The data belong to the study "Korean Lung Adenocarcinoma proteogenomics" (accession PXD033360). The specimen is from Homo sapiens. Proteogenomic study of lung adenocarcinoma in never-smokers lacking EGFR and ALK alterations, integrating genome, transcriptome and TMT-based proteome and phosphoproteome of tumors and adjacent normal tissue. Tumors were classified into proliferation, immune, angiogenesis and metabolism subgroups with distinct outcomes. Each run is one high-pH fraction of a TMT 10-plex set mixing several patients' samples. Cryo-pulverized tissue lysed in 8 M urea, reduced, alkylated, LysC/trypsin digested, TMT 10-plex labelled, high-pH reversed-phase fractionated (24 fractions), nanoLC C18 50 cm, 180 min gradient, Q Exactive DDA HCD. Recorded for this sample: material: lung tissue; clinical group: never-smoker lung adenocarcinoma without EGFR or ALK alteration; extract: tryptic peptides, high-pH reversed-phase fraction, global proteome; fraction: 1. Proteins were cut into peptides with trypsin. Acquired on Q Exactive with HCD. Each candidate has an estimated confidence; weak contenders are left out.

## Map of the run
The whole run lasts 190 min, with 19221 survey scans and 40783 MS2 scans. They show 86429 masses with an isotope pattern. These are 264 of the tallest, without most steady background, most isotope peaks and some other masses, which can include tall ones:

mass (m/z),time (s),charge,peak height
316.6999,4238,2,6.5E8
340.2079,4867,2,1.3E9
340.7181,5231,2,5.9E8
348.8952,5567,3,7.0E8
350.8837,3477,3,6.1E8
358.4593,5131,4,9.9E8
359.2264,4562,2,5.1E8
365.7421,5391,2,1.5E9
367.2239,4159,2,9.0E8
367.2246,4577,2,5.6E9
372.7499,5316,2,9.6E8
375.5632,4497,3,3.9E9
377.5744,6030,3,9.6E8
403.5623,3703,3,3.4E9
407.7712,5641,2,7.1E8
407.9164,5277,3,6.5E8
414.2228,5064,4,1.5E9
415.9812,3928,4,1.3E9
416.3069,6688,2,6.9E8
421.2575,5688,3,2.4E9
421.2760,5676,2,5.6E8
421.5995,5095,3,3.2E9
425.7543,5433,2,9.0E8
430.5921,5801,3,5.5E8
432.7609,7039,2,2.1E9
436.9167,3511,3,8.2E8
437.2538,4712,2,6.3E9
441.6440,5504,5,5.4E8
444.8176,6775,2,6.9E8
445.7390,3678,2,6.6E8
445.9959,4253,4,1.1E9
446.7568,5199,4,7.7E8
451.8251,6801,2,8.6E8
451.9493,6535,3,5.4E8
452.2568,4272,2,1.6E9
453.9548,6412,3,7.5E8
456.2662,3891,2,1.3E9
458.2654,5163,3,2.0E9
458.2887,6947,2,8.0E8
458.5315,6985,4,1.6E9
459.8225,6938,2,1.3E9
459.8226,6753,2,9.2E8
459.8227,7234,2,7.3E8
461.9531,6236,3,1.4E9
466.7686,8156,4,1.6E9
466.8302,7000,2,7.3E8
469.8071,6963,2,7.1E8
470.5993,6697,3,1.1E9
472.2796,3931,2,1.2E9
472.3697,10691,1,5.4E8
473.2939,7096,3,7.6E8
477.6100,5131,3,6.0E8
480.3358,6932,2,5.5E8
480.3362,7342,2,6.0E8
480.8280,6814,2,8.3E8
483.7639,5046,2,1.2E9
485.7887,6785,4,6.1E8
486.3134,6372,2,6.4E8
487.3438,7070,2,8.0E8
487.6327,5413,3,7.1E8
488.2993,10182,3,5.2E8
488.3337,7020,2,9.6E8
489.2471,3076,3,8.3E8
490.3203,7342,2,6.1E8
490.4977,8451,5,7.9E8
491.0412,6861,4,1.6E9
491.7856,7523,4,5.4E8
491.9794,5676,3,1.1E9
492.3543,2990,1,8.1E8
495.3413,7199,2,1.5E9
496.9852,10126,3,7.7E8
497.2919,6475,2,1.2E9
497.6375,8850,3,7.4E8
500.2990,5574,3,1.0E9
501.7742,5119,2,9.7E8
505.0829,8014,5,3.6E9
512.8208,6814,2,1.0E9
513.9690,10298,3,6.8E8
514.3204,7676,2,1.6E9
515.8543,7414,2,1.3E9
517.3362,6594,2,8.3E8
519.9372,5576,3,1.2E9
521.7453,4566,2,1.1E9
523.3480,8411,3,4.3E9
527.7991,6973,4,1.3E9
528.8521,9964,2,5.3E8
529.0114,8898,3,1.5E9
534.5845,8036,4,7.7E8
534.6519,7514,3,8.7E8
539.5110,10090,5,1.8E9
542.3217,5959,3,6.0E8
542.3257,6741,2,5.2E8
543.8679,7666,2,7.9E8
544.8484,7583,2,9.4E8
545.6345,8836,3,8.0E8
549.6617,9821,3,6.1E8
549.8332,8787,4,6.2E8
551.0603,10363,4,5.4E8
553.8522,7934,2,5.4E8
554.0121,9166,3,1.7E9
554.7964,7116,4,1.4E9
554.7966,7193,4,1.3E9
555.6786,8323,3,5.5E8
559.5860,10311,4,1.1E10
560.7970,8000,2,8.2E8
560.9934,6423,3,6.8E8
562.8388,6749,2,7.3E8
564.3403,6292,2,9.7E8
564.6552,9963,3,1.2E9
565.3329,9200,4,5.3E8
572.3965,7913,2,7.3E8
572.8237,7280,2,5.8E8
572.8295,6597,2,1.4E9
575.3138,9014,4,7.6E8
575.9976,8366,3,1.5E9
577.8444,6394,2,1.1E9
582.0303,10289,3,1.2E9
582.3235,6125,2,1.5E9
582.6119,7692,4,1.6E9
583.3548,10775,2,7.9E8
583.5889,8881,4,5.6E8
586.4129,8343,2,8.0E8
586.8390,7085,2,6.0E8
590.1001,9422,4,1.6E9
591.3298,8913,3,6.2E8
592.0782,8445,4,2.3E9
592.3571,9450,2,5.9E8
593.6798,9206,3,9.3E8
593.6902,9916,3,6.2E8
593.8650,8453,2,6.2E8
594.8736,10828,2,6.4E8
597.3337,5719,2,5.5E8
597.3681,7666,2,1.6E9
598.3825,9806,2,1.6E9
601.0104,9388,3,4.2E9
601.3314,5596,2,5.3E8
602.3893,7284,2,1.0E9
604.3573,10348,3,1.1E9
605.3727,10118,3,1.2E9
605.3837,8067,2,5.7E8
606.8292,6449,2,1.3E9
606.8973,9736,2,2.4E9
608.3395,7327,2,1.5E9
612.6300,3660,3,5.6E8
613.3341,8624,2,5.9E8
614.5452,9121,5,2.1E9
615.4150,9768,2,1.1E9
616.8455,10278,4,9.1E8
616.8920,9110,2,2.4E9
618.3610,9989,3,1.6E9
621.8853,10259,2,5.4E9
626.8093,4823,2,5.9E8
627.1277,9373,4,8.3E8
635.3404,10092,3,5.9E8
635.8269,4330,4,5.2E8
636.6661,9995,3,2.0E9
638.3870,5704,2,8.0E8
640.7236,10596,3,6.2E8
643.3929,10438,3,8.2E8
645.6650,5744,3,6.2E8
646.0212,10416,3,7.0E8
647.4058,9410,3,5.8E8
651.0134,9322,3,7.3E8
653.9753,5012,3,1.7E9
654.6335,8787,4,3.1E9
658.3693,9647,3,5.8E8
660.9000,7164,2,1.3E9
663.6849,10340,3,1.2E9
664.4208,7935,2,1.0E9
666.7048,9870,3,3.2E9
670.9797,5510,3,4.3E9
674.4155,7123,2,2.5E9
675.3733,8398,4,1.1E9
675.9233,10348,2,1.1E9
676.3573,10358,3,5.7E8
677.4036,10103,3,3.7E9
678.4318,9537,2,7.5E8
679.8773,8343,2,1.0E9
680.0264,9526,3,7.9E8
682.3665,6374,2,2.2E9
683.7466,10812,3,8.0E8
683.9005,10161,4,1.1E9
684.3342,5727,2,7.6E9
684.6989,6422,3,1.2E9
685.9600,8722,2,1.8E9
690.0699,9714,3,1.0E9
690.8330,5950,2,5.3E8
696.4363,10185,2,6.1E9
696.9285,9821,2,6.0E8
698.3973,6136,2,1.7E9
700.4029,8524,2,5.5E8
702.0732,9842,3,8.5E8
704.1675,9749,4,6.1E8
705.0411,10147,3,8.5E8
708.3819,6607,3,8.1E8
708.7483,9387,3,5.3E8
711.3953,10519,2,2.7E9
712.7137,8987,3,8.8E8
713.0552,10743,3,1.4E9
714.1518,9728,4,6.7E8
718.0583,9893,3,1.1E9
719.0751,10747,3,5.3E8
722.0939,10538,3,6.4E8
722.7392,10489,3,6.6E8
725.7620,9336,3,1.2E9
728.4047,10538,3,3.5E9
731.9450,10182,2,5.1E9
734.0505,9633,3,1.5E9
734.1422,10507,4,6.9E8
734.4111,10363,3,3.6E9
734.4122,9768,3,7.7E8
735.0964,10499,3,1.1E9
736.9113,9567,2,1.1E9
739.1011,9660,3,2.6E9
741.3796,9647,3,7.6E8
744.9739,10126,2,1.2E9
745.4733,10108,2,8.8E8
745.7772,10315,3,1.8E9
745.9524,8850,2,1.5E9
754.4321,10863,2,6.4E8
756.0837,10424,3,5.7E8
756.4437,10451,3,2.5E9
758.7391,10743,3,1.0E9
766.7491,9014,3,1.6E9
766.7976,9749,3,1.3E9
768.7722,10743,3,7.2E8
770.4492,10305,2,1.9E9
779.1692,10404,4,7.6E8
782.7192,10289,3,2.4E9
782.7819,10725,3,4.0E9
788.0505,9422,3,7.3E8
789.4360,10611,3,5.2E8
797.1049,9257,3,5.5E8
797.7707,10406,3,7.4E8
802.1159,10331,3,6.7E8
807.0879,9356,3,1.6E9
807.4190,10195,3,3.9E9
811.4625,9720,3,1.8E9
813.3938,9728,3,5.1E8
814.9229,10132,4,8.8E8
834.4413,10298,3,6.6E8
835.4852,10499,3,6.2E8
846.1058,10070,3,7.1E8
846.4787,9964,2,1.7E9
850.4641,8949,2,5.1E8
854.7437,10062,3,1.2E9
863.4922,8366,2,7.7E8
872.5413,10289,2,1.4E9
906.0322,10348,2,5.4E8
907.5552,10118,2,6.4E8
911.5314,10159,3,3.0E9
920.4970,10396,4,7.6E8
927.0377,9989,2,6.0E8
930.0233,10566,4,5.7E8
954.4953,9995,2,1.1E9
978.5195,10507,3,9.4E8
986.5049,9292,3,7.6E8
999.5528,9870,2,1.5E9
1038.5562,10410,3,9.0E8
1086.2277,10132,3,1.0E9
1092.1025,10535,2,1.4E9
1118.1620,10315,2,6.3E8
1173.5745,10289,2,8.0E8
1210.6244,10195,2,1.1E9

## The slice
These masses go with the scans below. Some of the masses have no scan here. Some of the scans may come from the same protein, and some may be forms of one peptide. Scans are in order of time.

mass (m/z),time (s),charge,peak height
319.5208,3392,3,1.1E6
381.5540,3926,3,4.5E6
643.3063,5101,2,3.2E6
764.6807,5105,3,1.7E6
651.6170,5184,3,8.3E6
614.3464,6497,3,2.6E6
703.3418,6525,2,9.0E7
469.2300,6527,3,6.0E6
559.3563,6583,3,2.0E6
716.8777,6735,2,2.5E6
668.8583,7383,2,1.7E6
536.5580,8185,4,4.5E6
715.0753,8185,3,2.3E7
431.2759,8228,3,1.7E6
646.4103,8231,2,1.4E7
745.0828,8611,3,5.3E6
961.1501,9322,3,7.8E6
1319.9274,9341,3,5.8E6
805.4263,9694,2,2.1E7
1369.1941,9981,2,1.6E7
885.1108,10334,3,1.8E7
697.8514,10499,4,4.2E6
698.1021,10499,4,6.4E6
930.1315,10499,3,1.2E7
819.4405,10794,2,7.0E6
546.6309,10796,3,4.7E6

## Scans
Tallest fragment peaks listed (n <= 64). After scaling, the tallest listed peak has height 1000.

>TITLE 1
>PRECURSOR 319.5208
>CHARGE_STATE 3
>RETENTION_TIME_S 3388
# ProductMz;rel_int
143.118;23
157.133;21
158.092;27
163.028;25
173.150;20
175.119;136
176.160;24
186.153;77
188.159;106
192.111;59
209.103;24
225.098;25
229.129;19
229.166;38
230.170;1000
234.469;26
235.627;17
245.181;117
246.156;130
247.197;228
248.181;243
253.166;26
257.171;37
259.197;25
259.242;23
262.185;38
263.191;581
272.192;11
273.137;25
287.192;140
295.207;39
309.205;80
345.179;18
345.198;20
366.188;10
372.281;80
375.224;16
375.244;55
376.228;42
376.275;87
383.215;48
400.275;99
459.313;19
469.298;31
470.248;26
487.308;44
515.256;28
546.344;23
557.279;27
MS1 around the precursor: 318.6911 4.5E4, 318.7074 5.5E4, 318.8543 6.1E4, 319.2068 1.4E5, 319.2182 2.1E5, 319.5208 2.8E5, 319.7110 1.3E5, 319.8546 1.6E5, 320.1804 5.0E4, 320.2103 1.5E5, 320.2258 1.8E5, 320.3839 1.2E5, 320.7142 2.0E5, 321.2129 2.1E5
Proposed peptides:
* [+229.1629]-GLSSHAR (confident, 99%)
Protein: Protein Wiz (WIZ, O95785)
Annotated peaks: 158.092 is y1-17, 175.119 is y1, 192.111 is y3^2+, 229.129 is y2-17, 230.170 is intact tag, 235.627 is y4^2+, 246.156 is y2, 259.197 is a1, 287.192 is b1, 366.188 is y3-17, 372.281 is a2, 383.215 is y3, 400.275 is b2, 459.313 is a3, 469.298 is b3-18, 470.248 is y4, 487.308 is b3, 557.279 is y5

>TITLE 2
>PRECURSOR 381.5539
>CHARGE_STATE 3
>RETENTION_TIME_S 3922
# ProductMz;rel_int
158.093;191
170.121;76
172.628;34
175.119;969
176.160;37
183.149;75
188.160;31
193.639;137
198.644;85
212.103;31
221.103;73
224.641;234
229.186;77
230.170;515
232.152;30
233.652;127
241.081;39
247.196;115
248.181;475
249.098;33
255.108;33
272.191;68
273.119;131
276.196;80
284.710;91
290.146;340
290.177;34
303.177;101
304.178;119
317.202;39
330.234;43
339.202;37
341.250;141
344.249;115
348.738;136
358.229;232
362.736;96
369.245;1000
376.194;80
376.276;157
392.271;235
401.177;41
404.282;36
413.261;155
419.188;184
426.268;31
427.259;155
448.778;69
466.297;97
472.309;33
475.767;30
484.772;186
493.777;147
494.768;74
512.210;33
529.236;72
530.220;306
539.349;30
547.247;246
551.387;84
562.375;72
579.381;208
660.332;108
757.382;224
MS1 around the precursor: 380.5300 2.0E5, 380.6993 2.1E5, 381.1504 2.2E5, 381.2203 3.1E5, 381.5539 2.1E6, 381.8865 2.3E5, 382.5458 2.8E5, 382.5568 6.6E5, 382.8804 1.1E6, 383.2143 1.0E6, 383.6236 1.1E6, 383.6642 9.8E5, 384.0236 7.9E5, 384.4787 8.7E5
Proposed peptides:
* [+229.1629]-RPLQEDR (confident, 99%)
Protein: Protein Wiz (WIZ, O95785)
Annotated peaks: 158.093 is y1-17, 175.119 is y1, 193.639 is b1^2+, 230.170 is intact tag, 233.652 is b2-17^2+, 273.119 is y2-17, 290.146 is y2, 339.202 is PLQ internal, 362.736 is b4^2+, 401.177 is y3-18, 419.188 is y3, 427.259 is b5^2+, 466.297 is b2-17, 475.767 is b6-18^2+, 484.772 is b6^2+, 529.236 is y4-18, 530.220 is y4-17, 547.247 is y4, 579.381 is b3-17, 660.332 is y5, 757.382 is y6

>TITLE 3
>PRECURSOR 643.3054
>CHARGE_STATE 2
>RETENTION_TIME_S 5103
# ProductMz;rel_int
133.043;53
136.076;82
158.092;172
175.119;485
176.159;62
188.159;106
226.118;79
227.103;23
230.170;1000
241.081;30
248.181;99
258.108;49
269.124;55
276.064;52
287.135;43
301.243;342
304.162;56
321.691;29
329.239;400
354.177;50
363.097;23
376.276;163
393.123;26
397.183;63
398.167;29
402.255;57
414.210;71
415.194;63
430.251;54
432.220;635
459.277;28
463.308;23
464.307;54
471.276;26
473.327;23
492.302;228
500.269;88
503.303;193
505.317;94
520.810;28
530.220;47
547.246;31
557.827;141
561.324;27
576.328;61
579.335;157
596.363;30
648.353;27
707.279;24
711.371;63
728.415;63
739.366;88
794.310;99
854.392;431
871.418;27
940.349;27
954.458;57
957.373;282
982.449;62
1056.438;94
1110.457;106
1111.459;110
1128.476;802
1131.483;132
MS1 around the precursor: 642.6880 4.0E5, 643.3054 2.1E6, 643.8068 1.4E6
Proposed peptides:
* [+229.1629]-VYSC[+57.0215]DQER (confident, 99%)
Protein: SPARC-related modular calcium-binding protein 1 (SMOC1, Q9H4F8)
Annotated peaks: 133.043 is immonium C(cam), 136.076 is immonium Y, 158.092 is y1-17, 175.119 is y1, 230.170 is intact tag, 258.108 is QE internal, 276.064 is C[+57.0215]D internal, 287.135 is y2-17, 301.243 is a1, 304.162 is y2, 329.239 is b1, 363.097 is SC[+57.0215]D internal, 414.210 is y3-18, 415.194 is y3-17, 432.220 is y3, 464.307 is a2, 492.302 is b2, 530.220 is y4-17, 547.246 is y4, 561.324 is b3-18, 579.335 is b3, 707.279 is y5, 711.371 is a4, 739.366 is b4, 794.310 is y6, 854.392 is b5, 940.349 is y7-17, 954.458 is a6, 957.373 is y7, 982.449 is b6

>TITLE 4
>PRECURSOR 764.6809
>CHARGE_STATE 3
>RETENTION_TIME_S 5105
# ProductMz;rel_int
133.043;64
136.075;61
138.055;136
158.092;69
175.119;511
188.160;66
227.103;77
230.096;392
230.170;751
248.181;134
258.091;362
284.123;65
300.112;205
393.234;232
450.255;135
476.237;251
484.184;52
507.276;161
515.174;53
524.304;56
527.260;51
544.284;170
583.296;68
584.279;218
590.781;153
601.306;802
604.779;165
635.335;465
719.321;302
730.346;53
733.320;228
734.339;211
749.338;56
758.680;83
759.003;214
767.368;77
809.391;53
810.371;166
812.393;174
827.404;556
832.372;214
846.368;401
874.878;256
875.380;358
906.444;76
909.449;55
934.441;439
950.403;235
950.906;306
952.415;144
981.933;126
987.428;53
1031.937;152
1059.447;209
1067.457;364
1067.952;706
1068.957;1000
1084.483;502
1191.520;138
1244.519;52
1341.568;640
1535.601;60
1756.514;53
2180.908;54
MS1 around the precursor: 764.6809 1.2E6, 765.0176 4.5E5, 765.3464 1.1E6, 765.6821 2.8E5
Proposed peptides:
* [+229.1629]-YGGQC[+57.0215]RPC[+57.0215]PC[+57.0215]PEGPGSQR (confident, 99%)
Protein: Laminin subunit beta-2 (LAMB2, P55268)
Annotated peaks: 133.043 is immonium C(cam), 136.075 is immonium Y, 158.092 is y1-17, 175.119 is y1, 227.103 is PE internal, 230.096 is PC[+57.0215]-28 internal, 230.170 is intact tag, 258.091 is PC[+57.0215] internal, 284.123 is PEG internal, 393.234 is b1, 450.255 is b2, 476.237 is b6^2+, 484.184 is PC[+57.0215]PE internal, 507.276 is b3, 515.174 is PC[+57.0215]PC[+57.0215] internal, 527.260 is y5-17, 544.284 is y5, 583.296 is y6-18, 584.279 is y6-17, 601.306 is y6, 604.779 is b8^2+, 635.335 is b4, 730.346 is y7, 733.320 is b10^2+, 749.338 is y13^2+, 758.680 is precursor-18^3+, 759.003 is precursor-17^3+, 809.391 is y8-18, 810.371 is y8-17, 827.404 is y8, 846.368 is b12^2+, 874.878 is b13^2+, 875.380 is b13^2+ M+1, 934.441 is b6-17, 950.403 is y17^2+, 950.906 is y17^2+ M+1, 987.428 is y9, 1067.457 is y10-17, 1084.483 is y10, 1191.520 is b8-17, 1244.519 is y11, 1341.568 is y12

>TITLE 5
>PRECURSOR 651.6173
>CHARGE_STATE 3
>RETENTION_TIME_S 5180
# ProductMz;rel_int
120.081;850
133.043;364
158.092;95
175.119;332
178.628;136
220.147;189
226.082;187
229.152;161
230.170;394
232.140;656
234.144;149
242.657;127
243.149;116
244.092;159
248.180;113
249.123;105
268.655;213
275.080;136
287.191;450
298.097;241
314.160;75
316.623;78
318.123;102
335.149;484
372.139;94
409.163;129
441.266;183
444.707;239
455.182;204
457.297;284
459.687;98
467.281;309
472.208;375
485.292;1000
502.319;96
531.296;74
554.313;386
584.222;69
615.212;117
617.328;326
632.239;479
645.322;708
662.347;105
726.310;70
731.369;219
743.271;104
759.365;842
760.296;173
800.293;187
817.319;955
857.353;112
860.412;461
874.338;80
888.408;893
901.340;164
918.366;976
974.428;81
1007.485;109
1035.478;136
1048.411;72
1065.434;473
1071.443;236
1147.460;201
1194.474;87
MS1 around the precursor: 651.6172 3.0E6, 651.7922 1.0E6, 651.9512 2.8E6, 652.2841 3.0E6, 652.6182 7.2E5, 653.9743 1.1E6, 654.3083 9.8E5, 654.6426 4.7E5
Proposed peptides:
* [+229.1629]-GPTC[+57.0215]NEFTGQC[+57.0215]HC[+57.0215]R (confident, 99%)
Protein: Laminin subunit beta-2 (LAMB2, P55268)
Annotated peaks: 120.081 is immonium F, 133.043 is immonium C(cam), 158.092 is y1-17, 175.119 is y1, 226.082 is NE-18 internal, 230.170 is intact tag, 244.092 is NE internal, 249.123 is FT internal, 275.080 is C[+57.0215]N internal, 287.191 is b1, 298.097 is C[+57.0215]H internal, 316.623 is y4^2+, 318.123 is y2-17, 335.149 is y2, 372.139 is y5-17^2+, 409.163 is y6^2+, 455.182 is y3-17, 457.297 is a3, 459.687 is y7^2+, 467.281 is b3-18, 472.208 is y3, 485.292 is b3, 615.212 is y4-17, 617.328 is a4, 632.239 is y4, 645.322 is b4, 731.369 is a5, 743.271 is y5-17, 759.365 is b5, 760.296 is y5, 800.293 is y6-17, 817.319 is y6, 860.412 is a6, 888.408 is b6, 901.340 is y7-17, 918.366 is y7, 1007.485 is a7, 1035.478 is b7, 1048.411 is y8-17, 1065.434 is y8, 1194.474 is y9

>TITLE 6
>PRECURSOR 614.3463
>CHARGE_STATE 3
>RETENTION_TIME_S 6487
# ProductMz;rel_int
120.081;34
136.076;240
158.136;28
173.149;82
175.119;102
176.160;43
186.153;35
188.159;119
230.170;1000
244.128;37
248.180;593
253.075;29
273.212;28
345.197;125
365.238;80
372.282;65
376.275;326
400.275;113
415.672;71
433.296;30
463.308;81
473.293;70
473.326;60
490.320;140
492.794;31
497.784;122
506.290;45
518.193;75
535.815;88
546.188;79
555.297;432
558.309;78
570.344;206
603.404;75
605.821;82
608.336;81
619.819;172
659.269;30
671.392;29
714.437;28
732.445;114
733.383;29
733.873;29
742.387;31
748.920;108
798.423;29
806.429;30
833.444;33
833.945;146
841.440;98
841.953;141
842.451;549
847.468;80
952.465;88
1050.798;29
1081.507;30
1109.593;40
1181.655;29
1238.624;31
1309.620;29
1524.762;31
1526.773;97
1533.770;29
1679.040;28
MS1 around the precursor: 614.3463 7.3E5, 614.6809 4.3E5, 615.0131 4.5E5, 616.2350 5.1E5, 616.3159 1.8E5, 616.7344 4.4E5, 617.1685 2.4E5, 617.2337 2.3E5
Proposed peptides:
* [+229.1629]-N[+0.9840]K[+229.1629]YEDEINK[+229.1629] (confident, 99%)
Protein: Keratin, type II cytoskeletal 8 (KRT8, P05787) (or a close relative)
Annotated peaks: 136.076 is immonium Y, 230.170 is intact tag, 345.197 is b1, 376.275 is y1, 473.293 is y2-17, 490.320 is y2, 497.784 is b4^2+, 555.297 is b5^2+, 603.404 is y3, 608.336 is precursor-18^3+, 619.819 is b6^2+, 714.437 is y4-18, 732.445 is y4, 733.383 is b8^2+, 748.920 is y8^2+, 847.468 is y5, 1109.593 is b5, 1238.624 is b6

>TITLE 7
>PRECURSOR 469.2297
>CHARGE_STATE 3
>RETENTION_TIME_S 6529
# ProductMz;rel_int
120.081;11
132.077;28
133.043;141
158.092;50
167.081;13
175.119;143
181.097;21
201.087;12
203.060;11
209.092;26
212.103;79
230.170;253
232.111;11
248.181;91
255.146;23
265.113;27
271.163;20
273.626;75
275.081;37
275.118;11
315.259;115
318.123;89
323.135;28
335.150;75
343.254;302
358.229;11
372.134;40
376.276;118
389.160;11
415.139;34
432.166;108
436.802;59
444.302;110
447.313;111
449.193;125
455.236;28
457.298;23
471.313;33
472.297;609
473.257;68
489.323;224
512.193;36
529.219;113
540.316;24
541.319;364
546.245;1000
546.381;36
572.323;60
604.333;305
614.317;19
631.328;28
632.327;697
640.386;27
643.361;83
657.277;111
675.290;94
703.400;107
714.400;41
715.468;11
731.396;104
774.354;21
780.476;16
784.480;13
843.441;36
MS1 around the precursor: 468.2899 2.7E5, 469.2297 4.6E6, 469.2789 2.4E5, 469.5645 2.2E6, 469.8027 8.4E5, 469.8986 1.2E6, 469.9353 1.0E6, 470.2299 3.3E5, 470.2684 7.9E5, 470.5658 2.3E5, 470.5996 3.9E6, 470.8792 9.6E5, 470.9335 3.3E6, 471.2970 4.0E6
Proposed peptides:
* [+229.1629]-LEC[+57.0215]VEPNC[+57.0215]R (confident, 99%)
Protein: Ribosomal protein eL42-like (RPL36AL, Q969Q0) (or a close relative)
Annotated peaks: 133.043 is immonium C(cam), 158.092 is y1-17, 175.119 is y1, 212.103 is PN internal, 230.170 is intact tag, 265.113 is y4-17^2+, 273.626 is y4^2+, 275.081 is NC[+57.0215] internal, 315.259 is a1, 318.123 is y2-17, 335.150 is y2, 343.254 is b1, 372.134 is PNC[+57.0215] internal, 432.166 is y3-17, 444.302 is a2, 449.193 is y3, 472.297 is b2, 529.219 is y4-17, 546.245 is y4, 604.333 is a3, 614.317 is b3-18, 632.327 is b3, 657.277 is y5-18, 675.290 is y5, 703.400 is a4, 731.396 is b4, 774.354 is y6

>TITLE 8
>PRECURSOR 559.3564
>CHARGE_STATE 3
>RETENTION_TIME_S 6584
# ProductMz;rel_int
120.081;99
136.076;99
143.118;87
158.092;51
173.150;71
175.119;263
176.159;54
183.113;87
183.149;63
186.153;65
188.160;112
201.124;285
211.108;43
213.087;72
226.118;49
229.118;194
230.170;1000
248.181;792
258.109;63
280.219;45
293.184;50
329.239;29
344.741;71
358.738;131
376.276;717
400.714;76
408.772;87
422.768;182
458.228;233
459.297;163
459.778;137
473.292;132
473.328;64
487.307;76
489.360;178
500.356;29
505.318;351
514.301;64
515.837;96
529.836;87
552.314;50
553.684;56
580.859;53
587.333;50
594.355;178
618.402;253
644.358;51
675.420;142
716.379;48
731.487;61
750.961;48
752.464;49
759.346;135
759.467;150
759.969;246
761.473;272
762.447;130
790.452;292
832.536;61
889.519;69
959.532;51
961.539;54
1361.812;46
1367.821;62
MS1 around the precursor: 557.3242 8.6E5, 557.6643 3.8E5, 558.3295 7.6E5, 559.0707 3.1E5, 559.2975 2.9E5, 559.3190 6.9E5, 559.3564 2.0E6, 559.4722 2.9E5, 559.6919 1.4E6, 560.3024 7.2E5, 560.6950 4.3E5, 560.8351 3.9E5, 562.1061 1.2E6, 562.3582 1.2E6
Proposed peptides:
* [+229.1629]-K[+229.1629]EQTIEIK[+229.1629] (confident, 99%)
Protein: B-lymphocyte antigen CD20 (MS4A1, P11836)
Annotated peaks: 230.170 is intact tag, 358.738 is b2^2+, 376.276 is y1, 422.768 is b3^2+, 473.292 is b4^2+, 489.360 is y2, 529.836 is b5^2+, 553.684 is precursor-17^3+, 594.355 is b6^2+, 618.402 is y3, 731.487 is y4, 832.536 is y5

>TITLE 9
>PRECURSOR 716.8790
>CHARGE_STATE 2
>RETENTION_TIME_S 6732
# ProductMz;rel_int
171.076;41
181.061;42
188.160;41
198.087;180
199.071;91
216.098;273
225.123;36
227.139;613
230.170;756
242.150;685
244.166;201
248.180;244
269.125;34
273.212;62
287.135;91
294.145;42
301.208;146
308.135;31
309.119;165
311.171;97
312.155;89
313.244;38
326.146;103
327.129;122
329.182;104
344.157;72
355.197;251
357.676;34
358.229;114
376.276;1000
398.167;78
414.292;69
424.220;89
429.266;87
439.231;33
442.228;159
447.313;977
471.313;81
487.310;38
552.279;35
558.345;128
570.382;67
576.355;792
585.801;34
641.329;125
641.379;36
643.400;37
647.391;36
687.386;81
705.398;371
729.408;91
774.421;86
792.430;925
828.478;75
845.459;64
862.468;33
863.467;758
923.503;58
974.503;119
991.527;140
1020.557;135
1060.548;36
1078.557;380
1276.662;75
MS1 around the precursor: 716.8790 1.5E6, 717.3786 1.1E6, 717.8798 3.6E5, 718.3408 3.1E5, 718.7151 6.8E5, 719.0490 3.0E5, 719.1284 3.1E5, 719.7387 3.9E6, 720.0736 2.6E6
Proposed peptides:
* [+42.0106]-ALQSQASEEAK[+229.1629] (confident, 99%)
Protein: Monocarboxylate transporter 8 (SLC16A2, P36021)
Annotated peaks: 198.087 is QS-18 internal, 216.098 is QS internal, 227.139 is b2, 230.170 is intact tag, 242.150 is LQ internal, 269.125 is SQA-18 internal, 287.135 is SQA internal, 311.171 is LQS-18 internal, 326.146 is QSQ-18 internal, 329.182 is LQS internal, 344.157 is QSQ internal, 355.197 is b3, 376.276 is y1, 424.220 is b4-18, 442.228 is b4, 447.313 is y2, 552.279 is b5-18, 558.345 is y3-18, 576.355 is y3, 641.329 is b6, 687.386 is y4-18, 705.398 is y4, 774.421 is y5-18, 792.430 is y5, 845.459 is y6-18, 863.467 is y6, 974.503 is y7-17, 991.527 is y7, 1060.548 is y8-18, 1078.557 is y8

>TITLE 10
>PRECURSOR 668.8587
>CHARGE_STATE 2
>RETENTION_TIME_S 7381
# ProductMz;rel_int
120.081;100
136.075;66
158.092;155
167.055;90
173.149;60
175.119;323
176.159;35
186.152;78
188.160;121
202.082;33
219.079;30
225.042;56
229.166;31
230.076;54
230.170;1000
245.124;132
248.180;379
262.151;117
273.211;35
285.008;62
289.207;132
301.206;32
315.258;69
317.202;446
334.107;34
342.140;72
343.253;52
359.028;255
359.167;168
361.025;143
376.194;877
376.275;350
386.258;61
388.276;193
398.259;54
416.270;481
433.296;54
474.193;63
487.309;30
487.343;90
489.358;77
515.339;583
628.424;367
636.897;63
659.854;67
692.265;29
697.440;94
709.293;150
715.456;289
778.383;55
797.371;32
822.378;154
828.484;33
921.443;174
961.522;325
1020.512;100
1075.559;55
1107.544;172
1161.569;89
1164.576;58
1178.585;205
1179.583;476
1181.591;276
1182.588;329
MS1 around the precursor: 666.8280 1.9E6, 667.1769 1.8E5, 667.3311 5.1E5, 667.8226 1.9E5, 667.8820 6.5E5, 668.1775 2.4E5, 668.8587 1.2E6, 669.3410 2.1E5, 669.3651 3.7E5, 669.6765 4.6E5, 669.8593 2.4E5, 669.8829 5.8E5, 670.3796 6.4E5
Proposed peptides:
* [+229.1629]-SVVLSMDNSR (confident, 99%)
Protein: Keratin, type II cytoskeletal 8 (KRT8, P05787) (or a close relative)
Annotated peaks: 158.092 is y1-17, 175.119 is y1, 202.082 is NS internal, 219.079 is SM internal, 230.076 is DN internal, 230.170 is intact tag, 245.124 is y2-17, 262.151 is y2, 289.207 is a1, 317.202 is b1, 334.107 is SMD internal, 359.167 is y3-17, 376.194 is y3, 388.276 is a2, 398.259 is b2-18, 416.270 is b2, 474.193 is y4-17, 487.343 is a3, 515.339 is b3, 628.424 is b4, 659.854 is precursor-18^2+, 692.265 is y6-17, 697.440 is b5-18, 709.293 is y6, 715.456 is b5, 822.378 is y7, 828.484 is b6-18, 921.443 is y8, 961.522 is b7, 1020.512 is y9, 1075.559 is b8

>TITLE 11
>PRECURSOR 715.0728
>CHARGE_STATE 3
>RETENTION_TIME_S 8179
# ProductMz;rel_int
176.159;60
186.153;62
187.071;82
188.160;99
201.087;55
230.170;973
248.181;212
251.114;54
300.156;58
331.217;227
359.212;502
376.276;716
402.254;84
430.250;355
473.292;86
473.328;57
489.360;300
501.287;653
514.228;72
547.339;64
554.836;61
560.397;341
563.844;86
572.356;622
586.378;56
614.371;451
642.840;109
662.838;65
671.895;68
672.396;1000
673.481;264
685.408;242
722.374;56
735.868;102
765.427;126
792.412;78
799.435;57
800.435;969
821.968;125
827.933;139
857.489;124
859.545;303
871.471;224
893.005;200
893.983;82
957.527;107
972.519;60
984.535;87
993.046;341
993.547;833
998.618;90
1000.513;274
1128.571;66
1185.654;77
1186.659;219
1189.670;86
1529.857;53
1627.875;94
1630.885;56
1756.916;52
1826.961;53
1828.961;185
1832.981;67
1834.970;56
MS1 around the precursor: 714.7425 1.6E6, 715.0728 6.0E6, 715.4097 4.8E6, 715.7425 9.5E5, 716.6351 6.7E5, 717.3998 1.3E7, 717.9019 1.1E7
Proposed peptides:
* [+229.1629]-EAAIADAEQRGELAIK[+229.1629] (confident, 99%)
Protein: Keratin, type II cytoskeletal 8 (KRT8, P05787) (or a close relative)
Annotated peaks: 187.071 is AD internal, 201.087 is AE internal, 230.170 is intact tag, 300.156 is IAD internal, 331.217 is a1, 359.212 is b1, 376.276 is y1, 402.254 is a2, 430.250 is b2, 473.292 is a3, 489.360 is y2, 501.287 is b3, 560.397 is y3, 563.844 is y8-17^2+, 572.356 is y8^2+, 586.378 is a4, 614.371 is b4, 642.840 is b10^2+, 662.838 is b11-17^2+, 672.396 is y10^2+, 673.481 is y4, 685.408 is b5, 735.868 is b12^2+, 765.427 is y12^2+, 792.412 is b13^2+, 800.435 is b6, 821.968 is y13^2+, 827.933 is b14^2+, 857.489 is y14^2+, 859.545 is y6, 871.471 is b7, 893.005 is y15^2+, 972.519 is a8, 998.618 is y7-17, 1000.513 is b8, 1128.571 is b9, 1529.857 is y12

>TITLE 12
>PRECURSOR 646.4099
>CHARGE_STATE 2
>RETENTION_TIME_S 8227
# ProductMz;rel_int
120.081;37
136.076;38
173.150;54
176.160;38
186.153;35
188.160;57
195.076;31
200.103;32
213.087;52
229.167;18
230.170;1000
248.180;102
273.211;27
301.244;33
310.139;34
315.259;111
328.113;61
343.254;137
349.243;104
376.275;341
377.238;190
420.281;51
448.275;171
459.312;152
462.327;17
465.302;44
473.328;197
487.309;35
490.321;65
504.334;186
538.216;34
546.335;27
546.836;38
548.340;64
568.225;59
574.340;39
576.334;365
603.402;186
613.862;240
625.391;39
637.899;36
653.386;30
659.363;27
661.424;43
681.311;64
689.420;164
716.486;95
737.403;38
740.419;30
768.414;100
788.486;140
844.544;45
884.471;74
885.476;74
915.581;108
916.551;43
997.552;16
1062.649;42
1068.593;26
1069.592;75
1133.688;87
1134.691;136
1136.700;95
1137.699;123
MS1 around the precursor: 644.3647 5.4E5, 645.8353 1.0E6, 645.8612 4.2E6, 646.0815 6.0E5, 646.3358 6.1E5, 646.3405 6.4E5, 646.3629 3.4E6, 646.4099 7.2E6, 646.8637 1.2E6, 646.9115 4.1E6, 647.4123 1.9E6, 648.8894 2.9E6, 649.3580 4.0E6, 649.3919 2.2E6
Proposed peptides:
* [+229.1629]-FAQIVQK[+229.1629] (confident, 99%)
Protein: Mitochondrial import inner membrane translocase subunit Tim8 B (TIMM8B, Q9Y5J9)
Annotated peaks: 120.081 is immonium F, 230.170 is intact tag, 349.243 is a1, 376.275 is y1, 377.238 is b1, 420.281 is a2, 448.275 is b2, 487.309 is y2-17, 504.334 is y2, 548.340 is a3, 576.334 is b3, 603.402 is y3, 637.899 is precursor-17^2+, 661.424 is a4, 689.420 is b4, 716.486 is y4, 788.486 is b5, 844.544 is y5, 915.581 is y6, 916.551 is b6

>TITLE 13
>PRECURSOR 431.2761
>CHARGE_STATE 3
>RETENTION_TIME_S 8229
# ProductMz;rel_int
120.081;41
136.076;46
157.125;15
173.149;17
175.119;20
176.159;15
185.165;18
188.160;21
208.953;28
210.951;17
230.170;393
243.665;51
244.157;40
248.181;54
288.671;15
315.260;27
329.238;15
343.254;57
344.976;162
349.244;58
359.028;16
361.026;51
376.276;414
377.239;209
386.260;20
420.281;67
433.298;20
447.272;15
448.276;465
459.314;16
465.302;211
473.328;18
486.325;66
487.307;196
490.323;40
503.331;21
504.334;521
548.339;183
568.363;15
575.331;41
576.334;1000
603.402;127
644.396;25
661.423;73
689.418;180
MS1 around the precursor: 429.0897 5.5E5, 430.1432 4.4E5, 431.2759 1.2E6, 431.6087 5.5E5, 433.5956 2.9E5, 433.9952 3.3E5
Same neutral mass as scan 12, in a different charge state and at about the same time. Shared peaks include that scan's b1, b2, b3, b4, y1, y2 and y3.
Proposed peptides:
* [+229.1629]-FAQIVQK[+229.1629] (confident, 99%)
Protein: Mitochondrial import inner membrane translocase subunit Tim8 B (TIMM8B, Q9Y5J9)
Annotated peaks: 120.081 is immonium F, 230.170 is intact tag, 244.157 is y2-17^2+, 349.244 is a1, 376.276 is y1, 377.239 is b1, 420.281 is a2, 448.276 is b2, 486.325 is y2-18, 487.307 is y2-17, 504.334 is y2, 548.339 is a3, 576.334 is b3, 603.402 is y3, 661.423 is a4, 689.418 is b4

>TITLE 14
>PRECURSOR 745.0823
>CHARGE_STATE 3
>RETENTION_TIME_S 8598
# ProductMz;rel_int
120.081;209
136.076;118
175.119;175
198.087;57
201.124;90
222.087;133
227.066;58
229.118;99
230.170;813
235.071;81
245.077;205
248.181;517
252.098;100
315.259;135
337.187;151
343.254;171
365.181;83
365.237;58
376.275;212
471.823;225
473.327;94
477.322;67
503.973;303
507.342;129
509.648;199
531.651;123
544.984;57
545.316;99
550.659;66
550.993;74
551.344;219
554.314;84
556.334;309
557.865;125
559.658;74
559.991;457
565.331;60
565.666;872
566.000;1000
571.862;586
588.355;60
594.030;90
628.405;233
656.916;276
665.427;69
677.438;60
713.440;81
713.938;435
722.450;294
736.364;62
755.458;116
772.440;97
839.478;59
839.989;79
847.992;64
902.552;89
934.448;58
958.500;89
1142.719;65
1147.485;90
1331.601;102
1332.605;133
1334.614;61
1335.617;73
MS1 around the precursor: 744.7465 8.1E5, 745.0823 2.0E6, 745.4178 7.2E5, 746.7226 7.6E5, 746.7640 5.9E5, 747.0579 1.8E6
Proposed peptides:
* [+229.1629]-LK[+229.1629]LEAELGNM[+15.9949]QGLVED (tentative, 50%)
Protein: Keratin, type II cytoskeletal 8 (KRT8, P05787) (or a close relative), if the peptide is right
Annotated peaks: 230.170 is intact tag, 245.077 is y2-18, 315.259 is a1, 343.254 is b1, 471.823 is b4^2+, 507.342 is b5^2+, 571.862 is b6^2+, 628.405 is b7^2+, 656.916 is b8^2+, 713.938 is b9^2+, 1142.719 is b6

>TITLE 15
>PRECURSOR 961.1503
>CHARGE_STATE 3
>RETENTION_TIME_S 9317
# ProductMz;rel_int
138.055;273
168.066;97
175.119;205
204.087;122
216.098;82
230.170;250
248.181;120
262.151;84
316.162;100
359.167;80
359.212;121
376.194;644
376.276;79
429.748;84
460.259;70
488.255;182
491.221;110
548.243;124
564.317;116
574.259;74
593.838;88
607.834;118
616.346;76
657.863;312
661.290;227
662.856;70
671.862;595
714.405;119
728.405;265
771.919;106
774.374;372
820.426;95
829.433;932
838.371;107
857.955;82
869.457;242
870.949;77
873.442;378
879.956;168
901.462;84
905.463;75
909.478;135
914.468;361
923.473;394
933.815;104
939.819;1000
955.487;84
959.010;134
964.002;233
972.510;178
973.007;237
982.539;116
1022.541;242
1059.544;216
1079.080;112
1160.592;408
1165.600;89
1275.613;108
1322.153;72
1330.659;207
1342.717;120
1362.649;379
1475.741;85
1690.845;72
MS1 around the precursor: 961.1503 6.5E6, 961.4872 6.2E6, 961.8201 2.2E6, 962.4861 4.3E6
Compared with scan 10, the neutral mass is about 1544.73 Da heavier. Shared peaks include that scan's y1, y2 and y3.
Proposed peptides:
* [+229.1629]-EEIRELQSQISDTSVVLSM[+15.9949]DNSR (confident, 99%)
Protein: Keratin, type II cytoskeletal 8 (KRT8, P05787) (or a close relative)
Annotated peaks: 175.119 is y1, 216.098 is QS internal, 230.170 is intact tag, 262.151 is y2, 359.167 is y3-17, 359.212 is b1, 376.194 is y3, 460.259 is a2, 488.255 is b2, 491.221 is y4, 564.317 is b7^2+, 574.259 is y5-64, 607.834 is b8^2+, 661.290 is y6-64, 662.856 is b9-18^2+, 671.862 is b9^2+, 728.405 is b10^2+, 771.919 is b11^2+, 774.374 is y7-64, 820.426 is b12-18^2+, 829.433 is b12^2+, 838.371 is y7, 869.457 is b5-17, 870.949 is b13-18^2+, 873.442 is y8-64, 879.956 is b13^2+, 914.468 is b14-18^2+, 923.473 is b14^2+, 939.819 is precursor-64^3+, 964.002 is b15-18^2+, 972.510 is y9-64, 973.007 is b15^2+, 982.539 is b6-17, 1022.541 is b16^2+, 1059.544 is y10-64, 1079.080 is b17^2+, 1160.592 is y11-64, 1275.613 is y12-64, 1342.717 is b9, 1362.649 is y13-64, 1475.741 is y14-64

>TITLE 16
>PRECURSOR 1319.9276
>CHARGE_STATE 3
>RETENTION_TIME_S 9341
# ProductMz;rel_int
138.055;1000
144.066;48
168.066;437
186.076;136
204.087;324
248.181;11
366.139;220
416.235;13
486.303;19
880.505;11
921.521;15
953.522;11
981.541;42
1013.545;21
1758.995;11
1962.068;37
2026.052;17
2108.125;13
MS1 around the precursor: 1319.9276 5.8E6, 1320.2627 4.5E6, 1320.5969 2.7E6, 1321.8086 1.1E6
Proposed peptides: none found

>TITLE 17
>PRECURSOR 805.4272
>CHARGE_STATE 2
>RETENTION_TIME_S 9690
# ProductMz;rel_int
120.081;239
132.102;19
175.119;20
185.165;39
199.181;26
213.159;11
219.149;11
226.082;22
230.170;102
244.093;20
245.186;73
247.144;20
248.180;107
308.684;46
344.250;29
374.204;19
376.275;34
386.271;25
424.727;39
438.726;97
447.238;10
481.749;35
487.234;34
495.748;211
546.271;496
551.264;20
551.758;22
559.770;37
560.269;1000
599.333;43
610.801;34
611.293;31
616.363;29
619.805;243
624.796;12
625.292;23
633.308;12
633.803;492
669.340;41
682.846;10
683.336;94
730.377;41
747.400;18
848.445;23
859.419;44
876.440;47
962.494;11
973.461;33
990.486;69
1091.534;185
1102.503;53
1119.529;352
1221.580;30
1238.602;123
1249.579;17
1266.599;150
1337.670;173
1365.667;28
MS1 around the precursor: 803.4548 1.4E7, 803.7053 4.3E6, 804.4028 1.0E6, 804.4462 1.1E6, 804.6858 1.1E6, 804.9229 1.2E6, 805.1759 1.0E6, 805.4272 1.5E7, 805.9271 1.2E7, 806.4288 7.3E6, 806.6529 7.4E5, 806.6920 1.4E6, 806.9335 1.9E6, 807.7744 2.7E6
Proposed peptides:
* [+229.1629]-RTEMENEFVLI (confident, 99%)
Protein: Keratin, type II cytoskeletal 8 (KRT8, P05787) (or a close relative)
Annotated peaks: 120.081 is immonium F, 132.102 is y1, 185.165 is VL-28 internal, 213.159 is VL internal, 219.149 is FV-28 internal, 226.082 is EN-18 internal, 230.170 is intact tag, 244.093 is EN internal, 245.186 is y2, 247.144 is FV internal, 344.250 is y3, 386.271 is b1, 438.726 is b5^2+, 487.234 is b6-17^2+, 495.748 is b6^2+, 551.264 is b7-18^2+, 551.758 is b7-17^2+, 560.269 is b7^2+, 599.333 is b3-17, 616.363 is b3, 624.796 is b8-18^2+, 625.292 is b8-17^2+, 633.803 is b8^2+, 683.336 is b9^2+, 730.377 is b4-17, 747.400 is b4, 848.445 is a5, 859.419 is b5-17, 876.440 is b5, 962.494 is a6, 973.461 is b6-17, 990.486 is b6, 1091.534 is a7, 1102.503 is b7-17, 1119.529 is b7, 1238.602 is a8, 1249.579 is b8-17, 1266.599 is b8, 1337.670 is a9, 1365.667 is b9

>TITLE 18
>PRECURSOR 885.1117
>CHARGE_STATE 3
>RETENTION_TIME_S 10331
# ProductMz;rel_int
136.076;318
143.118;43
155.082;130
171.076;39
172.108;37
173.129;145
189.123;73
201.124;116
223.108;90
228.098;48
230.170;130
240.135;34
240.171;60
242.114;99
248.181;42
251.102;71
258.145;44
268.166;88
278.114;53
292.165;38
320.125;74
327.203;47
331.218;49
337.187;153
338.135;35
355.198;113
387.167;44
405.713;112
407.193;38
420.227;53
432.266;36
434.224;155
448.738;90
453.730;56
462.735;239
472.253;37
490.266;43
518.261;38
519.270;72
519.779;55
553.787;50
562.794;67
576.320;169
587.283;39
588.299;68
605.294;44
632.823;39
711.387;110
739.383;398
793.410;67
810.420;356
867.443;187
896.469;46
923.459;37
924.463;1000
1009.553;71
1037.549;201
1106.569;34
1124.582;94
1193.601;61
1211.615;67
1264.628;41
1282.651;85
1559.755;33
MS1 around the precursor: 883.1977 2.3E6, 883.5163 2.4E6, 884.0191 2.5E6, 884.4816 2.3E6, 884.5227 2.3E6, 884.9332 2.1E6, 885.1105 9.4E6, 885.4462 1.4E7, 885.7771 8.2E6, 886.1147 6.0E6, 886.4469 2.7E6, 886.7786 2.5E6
Proposed peptides:
* [+229.1629]-TTSGYAGGLSSAYGGLTSPGLSYSLG (confident, 99%)
Protein: Keratin, type II cytoskeletal 8 (KRT8, P05787) (or a close relative)
Annotated peaks: 136.076 is immonium Y, 155.082 is PG internal, 173.129 is LS-28 internal, 189.123 is y2, 201.124 is LS internal, 223.108 is SY-28 internal, 230.170 is intact tag, 242.114 is SPG internal, 251.102 is SY internal, 258.145 is y3-18, 268.166 is PGL internal, 278.114 is YGG internal, 320.125 is SYS-18 internal, 331.218 is b1, 338.135 is SYS internal, 355.198 is SPGL internal, 432.266 is b2, 518.261 is PGLSY internal, 576.320 is b4, 605.294 is PGLSYS internal, 711.387 is a5, 739.383 is b5, 793.410 is y8, 810.420 is b6, 867.443 is b7, 896.469 is a8, 924.463 is b8, 1009.553 is a9, 1037.549 is b9, 1106.569 is b10-18, 1124.582 is b10, 1193.601 is b11-18, 1211.615 is b11, 1264.628 is b12-18, 1282.651 is b12, 1559.755 is b15

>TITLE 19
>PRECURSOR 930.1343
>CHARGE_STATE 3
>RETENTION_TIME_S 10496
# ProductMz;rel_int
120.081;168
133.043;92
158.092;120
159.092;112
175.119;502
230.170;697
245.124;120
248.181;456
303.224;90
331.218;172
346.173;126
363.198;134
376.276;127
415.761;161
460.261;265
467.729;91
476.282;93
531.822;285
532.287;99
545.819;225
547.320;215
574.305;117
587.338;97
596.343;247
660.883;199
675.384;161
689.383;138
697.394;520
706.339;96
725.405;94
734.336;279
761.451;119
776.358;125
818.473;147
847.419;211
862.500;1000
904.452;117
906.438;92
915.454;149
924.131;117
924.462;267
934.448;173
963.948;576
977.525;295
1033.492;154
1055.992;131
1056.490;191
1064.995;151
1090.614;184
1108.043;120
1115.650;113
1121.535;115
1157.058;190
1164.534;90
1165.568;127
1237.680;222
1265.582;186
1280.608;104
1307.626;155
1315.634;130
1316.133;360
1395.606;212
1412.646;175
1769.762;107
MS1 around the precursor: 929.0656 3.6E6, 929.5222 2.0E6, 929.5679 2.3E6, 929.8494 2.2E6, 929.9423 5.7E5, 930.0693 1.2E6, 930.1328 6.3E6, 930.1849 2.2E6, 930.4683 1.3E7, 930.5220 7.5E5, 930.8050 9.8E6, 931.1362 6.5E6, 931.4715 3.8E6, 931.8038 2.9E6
Proposed peptides:
* [+229.1629]-TENC[+57.0215]LSSC[+57.0215]VDRFIDTTLAITSR (confident, 99%)
Protein: Mitochondrial import inner membrane translocase subunit Tim8 B (TIMM8B, Q9Y5J9)
Annotated peaks: 120.081 is immonium F, 133.043 is immonium C(cam), 158.092 is y1-17, 175.119 is y1, 230.170 is intact tag, 245.124 is y2-17, 303.224 is a1, 331.218 is b1, 346.173 is y3-17, 363.198 is y3, 460.261 is b2, 476.282 is y4, 532.287 is DRFI internal, 547.320 is y5, 574.305 is b3, 697.394 is y12^2+, 706.339 is a4, 734.336 is b4, 761.451 is y7, 776.358 is b11^2+, 847.419 is b5, 862.500 is y8, 906.438 is b13^2+, 924.131 is precursor-18^3+, 924.462 is precursor-17^3+, 934.448 is b6, 963.948 is b14^2+, 977.525 is y9, 1055.992 is b16-18^2+, 1056.490 is b16-17^2+, 1064.995 is b16^2+, 1090.614 is y10, 1108.043 is y19^2+, 1121.535 is b17^2+, 1157.058 is b18^2+, 1237.680 is y11, 1395.606 is b10

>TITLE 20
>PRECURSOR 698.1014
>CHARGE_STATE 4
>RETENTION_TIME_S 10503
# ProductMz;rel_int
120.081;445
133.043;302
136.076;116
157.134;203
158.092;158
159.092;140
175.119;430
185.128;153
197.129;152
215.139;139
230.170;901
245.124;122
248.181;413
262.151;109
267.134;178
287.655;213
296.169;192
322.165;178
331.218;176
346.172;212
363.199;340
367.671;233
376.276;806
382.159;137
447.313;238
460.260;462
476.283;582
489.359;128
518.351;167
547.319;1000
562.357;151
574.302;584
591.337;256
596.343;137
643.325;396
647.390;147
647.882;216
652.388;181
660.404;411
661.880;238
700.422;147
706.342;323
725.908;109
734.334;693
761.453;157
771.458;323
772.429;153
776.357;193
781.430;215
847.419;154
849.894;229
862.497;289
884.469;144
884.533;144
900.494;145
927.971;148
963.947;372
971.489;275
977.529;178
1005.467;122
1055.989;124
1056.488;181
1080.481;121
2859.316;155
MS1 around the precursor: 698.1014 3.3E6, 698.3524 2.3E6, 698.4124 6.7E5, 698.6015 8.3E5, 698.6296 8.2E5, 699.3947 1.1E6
Proposed peptides:
* [+229.1629]-TENC[+57.0215]LSSC[+57.0215]VDRFIDTTLAITSR selected as M+1 (confident, 99%)
Protein: Mitochondrial import inner membrane translocase subunit Tim8 B (TIMM8B, Q9Y5J9)
Annotated peaks: 120.081 is immonium F, 133.043 is immonium C(cam), 157.134 is LA-28 internal, 158.092 is y1-17, 175.119 is y1, 185.128 is LA internal, 197.129 is TL-18 internal, 215.139 is TL internal, 230.170 is intact tag, 245.124 is y2-17, 262.151 is y2, 331.218 is b1, 346.172 is y3-17, 363.199 is y3, 460.260 is b2, 476.283 is y4, 547.319 is y5, 574.302 is b3, 660.404 is y6, 706.342 is a4, 734.334 is b4, 761.453 is y7, 776.357 is b11^2+, 847.419 is b5, 849.894 is b12^2+, 862.497 is y8, 927.971 is y16^2+, 963.947 is b14^2+, 971.489 is y17^2+, 977.529 is y9, 1005.467 is b15-18^2+, 1055.989 is b16-18^2+, 1056.488 is b16-17^2+

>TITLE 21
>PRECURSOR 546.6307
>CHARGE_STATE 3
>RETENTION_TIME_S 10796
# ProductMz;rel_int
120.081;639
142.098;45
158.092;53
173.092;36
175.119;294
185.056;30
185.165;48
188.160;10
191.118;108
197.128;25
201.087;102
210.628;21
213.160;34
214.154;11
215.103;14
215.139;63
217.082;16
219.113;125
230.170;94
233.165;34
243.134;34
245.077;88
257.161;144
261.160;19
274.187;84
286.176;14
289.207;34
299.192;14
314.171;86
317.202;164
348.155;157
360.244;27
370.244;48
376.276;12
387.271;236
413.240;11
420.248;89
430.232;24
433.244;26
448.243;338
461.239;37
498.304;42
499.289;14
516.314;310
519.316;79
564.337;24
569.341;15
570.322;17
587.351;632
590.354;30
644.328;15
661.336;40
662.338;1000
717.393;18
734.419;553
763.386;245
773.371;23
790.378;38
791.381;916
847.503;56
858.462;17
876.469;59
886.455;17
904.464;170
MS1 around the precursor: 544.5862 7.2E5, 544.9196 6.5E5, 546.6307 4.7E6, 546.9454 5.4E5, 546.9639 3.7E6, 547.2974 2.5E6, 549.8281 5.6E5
Proposed peptides:
* [+229.1629]-SMVDELFAEIVR (confident, 99%)
Protein: Ras-related protein Rap-2c (RAP2C, Q9Y3L5)
Annotated peaks: 120.081 is immonium F, 158.092 is y1-17, 173.092 is AE-28 internal, 175.119 is y1, 185.165 is IV-28 internal, 191.118 is FA-28 internal, 201.087 is AE internal, 213.160 is IV internal, 215.103 is VD internal, 215.139 is EL-28 internal, 217.082 is DE-28 internal, 219.113 is FA internal, 230.170 is intact tag, 233.165 is LF-28 internal, 243.134 is EL internal, 245.077 is DE internal, 257.161 is y2-17, 261.160 is LF internal, 274.187 is y2, 289.207 is a1, 314.171 is AEI internal, 317.202 is b1, 348.155 is FAE internal, 370.244 is y3-17, 387.271 is y3, 413.240 is AEIV internal, 420.248 is a2, 430.232 is b2-18, 448.243 is b2, 461.239 is ELFA internal, 498.304 is y4-18, 499.289 is y4-17, 516.314 is y4, 519.316 is a3, 569.341 is y5-18, 570.322 is y5-17, 587.351 is y5, 644.328 is b4-18, 662.338 is b4, 717.393 is y6-17, 734.419 is y6, 763.386 is a5, 773.371 is b5-18, 791.381 is b5, 847.503 is y7, 876.469 is a6, 886.455 is b6-18, 904.464 is b6

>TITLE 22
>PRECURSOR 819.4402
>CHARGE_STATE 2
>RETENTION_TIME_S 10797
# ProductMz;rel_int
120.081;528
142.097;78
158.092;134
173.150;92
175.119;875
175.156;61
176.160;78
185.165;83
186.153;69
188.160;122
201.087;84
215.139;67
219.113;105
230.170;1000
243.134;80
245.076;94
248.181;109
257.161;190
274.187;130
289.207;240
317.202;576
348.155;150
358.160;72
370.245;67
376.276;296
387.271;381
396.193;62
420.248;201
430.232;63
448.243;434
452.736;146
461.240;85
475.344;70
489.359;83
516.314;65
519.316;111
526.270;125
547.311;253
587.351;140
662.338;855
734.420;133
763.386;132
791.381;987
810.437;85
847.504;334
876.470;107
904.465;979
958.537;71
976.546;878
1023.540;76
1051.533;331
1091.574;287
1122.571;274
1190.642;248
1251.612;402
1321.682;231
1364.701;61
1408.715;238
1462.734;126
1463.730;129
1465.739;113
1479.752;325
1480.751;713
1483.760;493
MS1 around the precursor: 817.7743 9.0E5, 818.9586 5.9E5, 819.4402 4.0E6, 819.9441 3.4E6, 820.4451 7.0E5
The same neutral mass as scan 21, in a different charge state and at about the same time. Shared peaks include that scan's b6, y1, y2, y3, y4, y5, y6 and y7.
Proposed peptides:
* [+229.1629]-SMVDELFAEIVR (confident, 99%)
Protein: Ras-related protein Rap-2c (RAP2C, Q9Y3L5)
Annotated peaks: 120.081 is immonium F, 158.092 is y1-17, 175.119 is y1, 201.087 is AE internal, 215.139 is EL-28 internal, 219.113 is FA internal, 230.170 is intact tag, 243.134 is EL internal, 245.076 is DE internal, 257.161 is y2-17, 274.187 is y2, 289.207 is a1, 317.202 is b1, 348.155 is FAE internal, 358.160 is DEL internal, 370.245 is y3-17, 387.271 is y3, 420.248 is a2, 430.232 is b2-18, 448.243 is b2, 461.240 is ELFA internal, 516.314 is y4, 519.316 is a3, 547.311 is b3, 587.351 is y5, 662.338 is b4, 734.420 is y6, 763.386 is a5, 791.381 is b5, 810.437 is precursor-18^2+, 847.504 is y7, 876.470 is a6, 904.465 is b6, 958.537 is y8-18, 976.546 is y8, 1023.540 is a7, 1051.533 is b7, 1091.574 is y9, 1122.571 is b8, 1190.642 is y10, 1251.612 is b9, 1321.682 is y11, 1364.701 is b10

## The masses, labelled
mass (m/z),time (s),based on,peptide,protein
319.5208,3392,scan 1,[+229.1629]-GLSSHAR,WIZ
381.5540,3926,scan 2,[+229.1629]-RPLQEDR,WIZ
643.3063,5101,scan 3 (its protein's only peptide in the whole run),[+229.1629]-VYSC[+57.0215]DQER,SMOC1 (rests on one peptide)
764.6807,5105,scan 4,[+229.1629]-YGGQC[+57.0215]RPC[+57.0215]PC[+57.0215]PEGPGSQR,LAMB2
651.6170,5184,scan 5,[+229.1629]-GPTC[+57.0215]NEFTGQC[+57.0215]HC[+57.0215]R,LAMB2
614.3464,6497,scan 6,[+229.1629]-N[+0.9840]K[+229.1629]YEDEINK[+229.1629],KRT8 (or a close relative)
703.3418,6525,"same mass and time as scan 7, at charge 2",[+229.1629]-LEC[+57.0215]VEPNC[+57.0215]R,RPL36AL (or a close relative)
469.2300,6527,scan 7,[+229.1629]-LEC[+57.0215]VEPNC[+57.0215]R,RPL36AL (or a close relative)
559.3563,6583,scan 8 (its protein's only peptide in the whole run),[+229.1629]-K[+229.1629]EQTIEIK[+229.1629],MS4A1 (rests on one peptide)
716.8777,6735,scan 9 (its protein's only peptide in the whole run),[+42.0106]-ALQSQASEEAK[+229.1629],SLC16A2 (rests on one peptide)
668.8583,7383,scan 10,[+229.1629]-SVVLSMDNSR,KRT8 (or a close relative)
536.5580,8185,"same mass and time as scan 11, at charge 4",[+229.1629]-EAAIADAEQRGELAIK[+229.1629],KRT8 (or a close relative)
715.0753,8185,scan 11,[+229.1629]-EAAIADAEQRGELAIK[+229.1629],KRT8 (or a close relative)
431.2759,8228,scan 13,[+229.1629]-FAQIVQK[+229.1629],TIMM8B
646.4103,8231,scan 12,[+229.1629]-FAQIVQK[+229.1629],TIMM8B
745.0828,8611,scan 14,[+229.1629]-LK[+229.1629]LEAELGNM[+15.9949]QGLVED (uncertain),"KRT8 (or a close relative), if the peptide is right"
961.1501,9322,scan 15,[+229.1629]-EEIRELQSQISDTSVVLSM[+15.9949]DNSR,KRT8 (or a close relative)
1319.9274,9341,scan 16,unlabelled,-
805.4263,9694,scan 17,[+229.1629]-RTEMENEFVLI,KRT8 (or a close relative)
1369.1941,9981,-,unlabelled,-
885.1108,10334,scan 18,[+229.1629]-TTSGYAGGLSSAYGGLTSPGLSYSLG,KRT8 (or a close relative)
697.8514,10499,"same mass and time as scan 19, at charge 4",[+229.1629]-TENC[+57.0215]LSSC[+57.0215]VDRFIDTTLAITSR,TIMM8B
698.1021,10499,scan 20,[+229.1629]-TENC[+57.0215]LSSC[+57.0215]VDRFIDTTLAITSR selected as M+1,TIMM8B
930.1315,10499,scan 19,[+229.1629]-TENC[+57.0215]LSSC[+57.0215]VDRFIDTTLAITSR,TIMM8B
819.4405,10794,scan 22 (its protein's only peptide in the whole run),[+229.1629]-SMVDELFAEIVR,RAP2C (rests on one peptide)
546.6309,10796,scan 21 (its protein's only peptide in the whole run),[+229.1629]-SMVDELFAEIVR,RAP2C (rests on one peptide)

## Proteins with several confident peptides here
- Scans 1 and 2: 2 peptides of Protein Wiz (WIZ, O95785). These scans cover residues 783-789 and 1357-1363 of its 1651 residues.
- Scans 4 and 5: 2 peptides of Laminin subunit beta-2 (LAMB2, P55268). These scans cover residues 920-937 and 1104-1117 of its 1798 residues.
- Scans 6, 10, 11, 15, 17 and 18: 6 peptides of Keratin, type II cytoskeletal 8 (KRT8, P05787). These scans cover residues 177-196, 230-252, 332-347 and 415-440 of its 483 residues. 2 of the peptides could also come from a close relative. Scan 14 may belong here too.
- Scans 12, 13, 19 and 20: 2 peptides of Mitochondrial import inner membrane translocase subunit Tim8 B (TIMM8B, Q9Y5J9). These scans cover residues 52-80 of its 83 residues.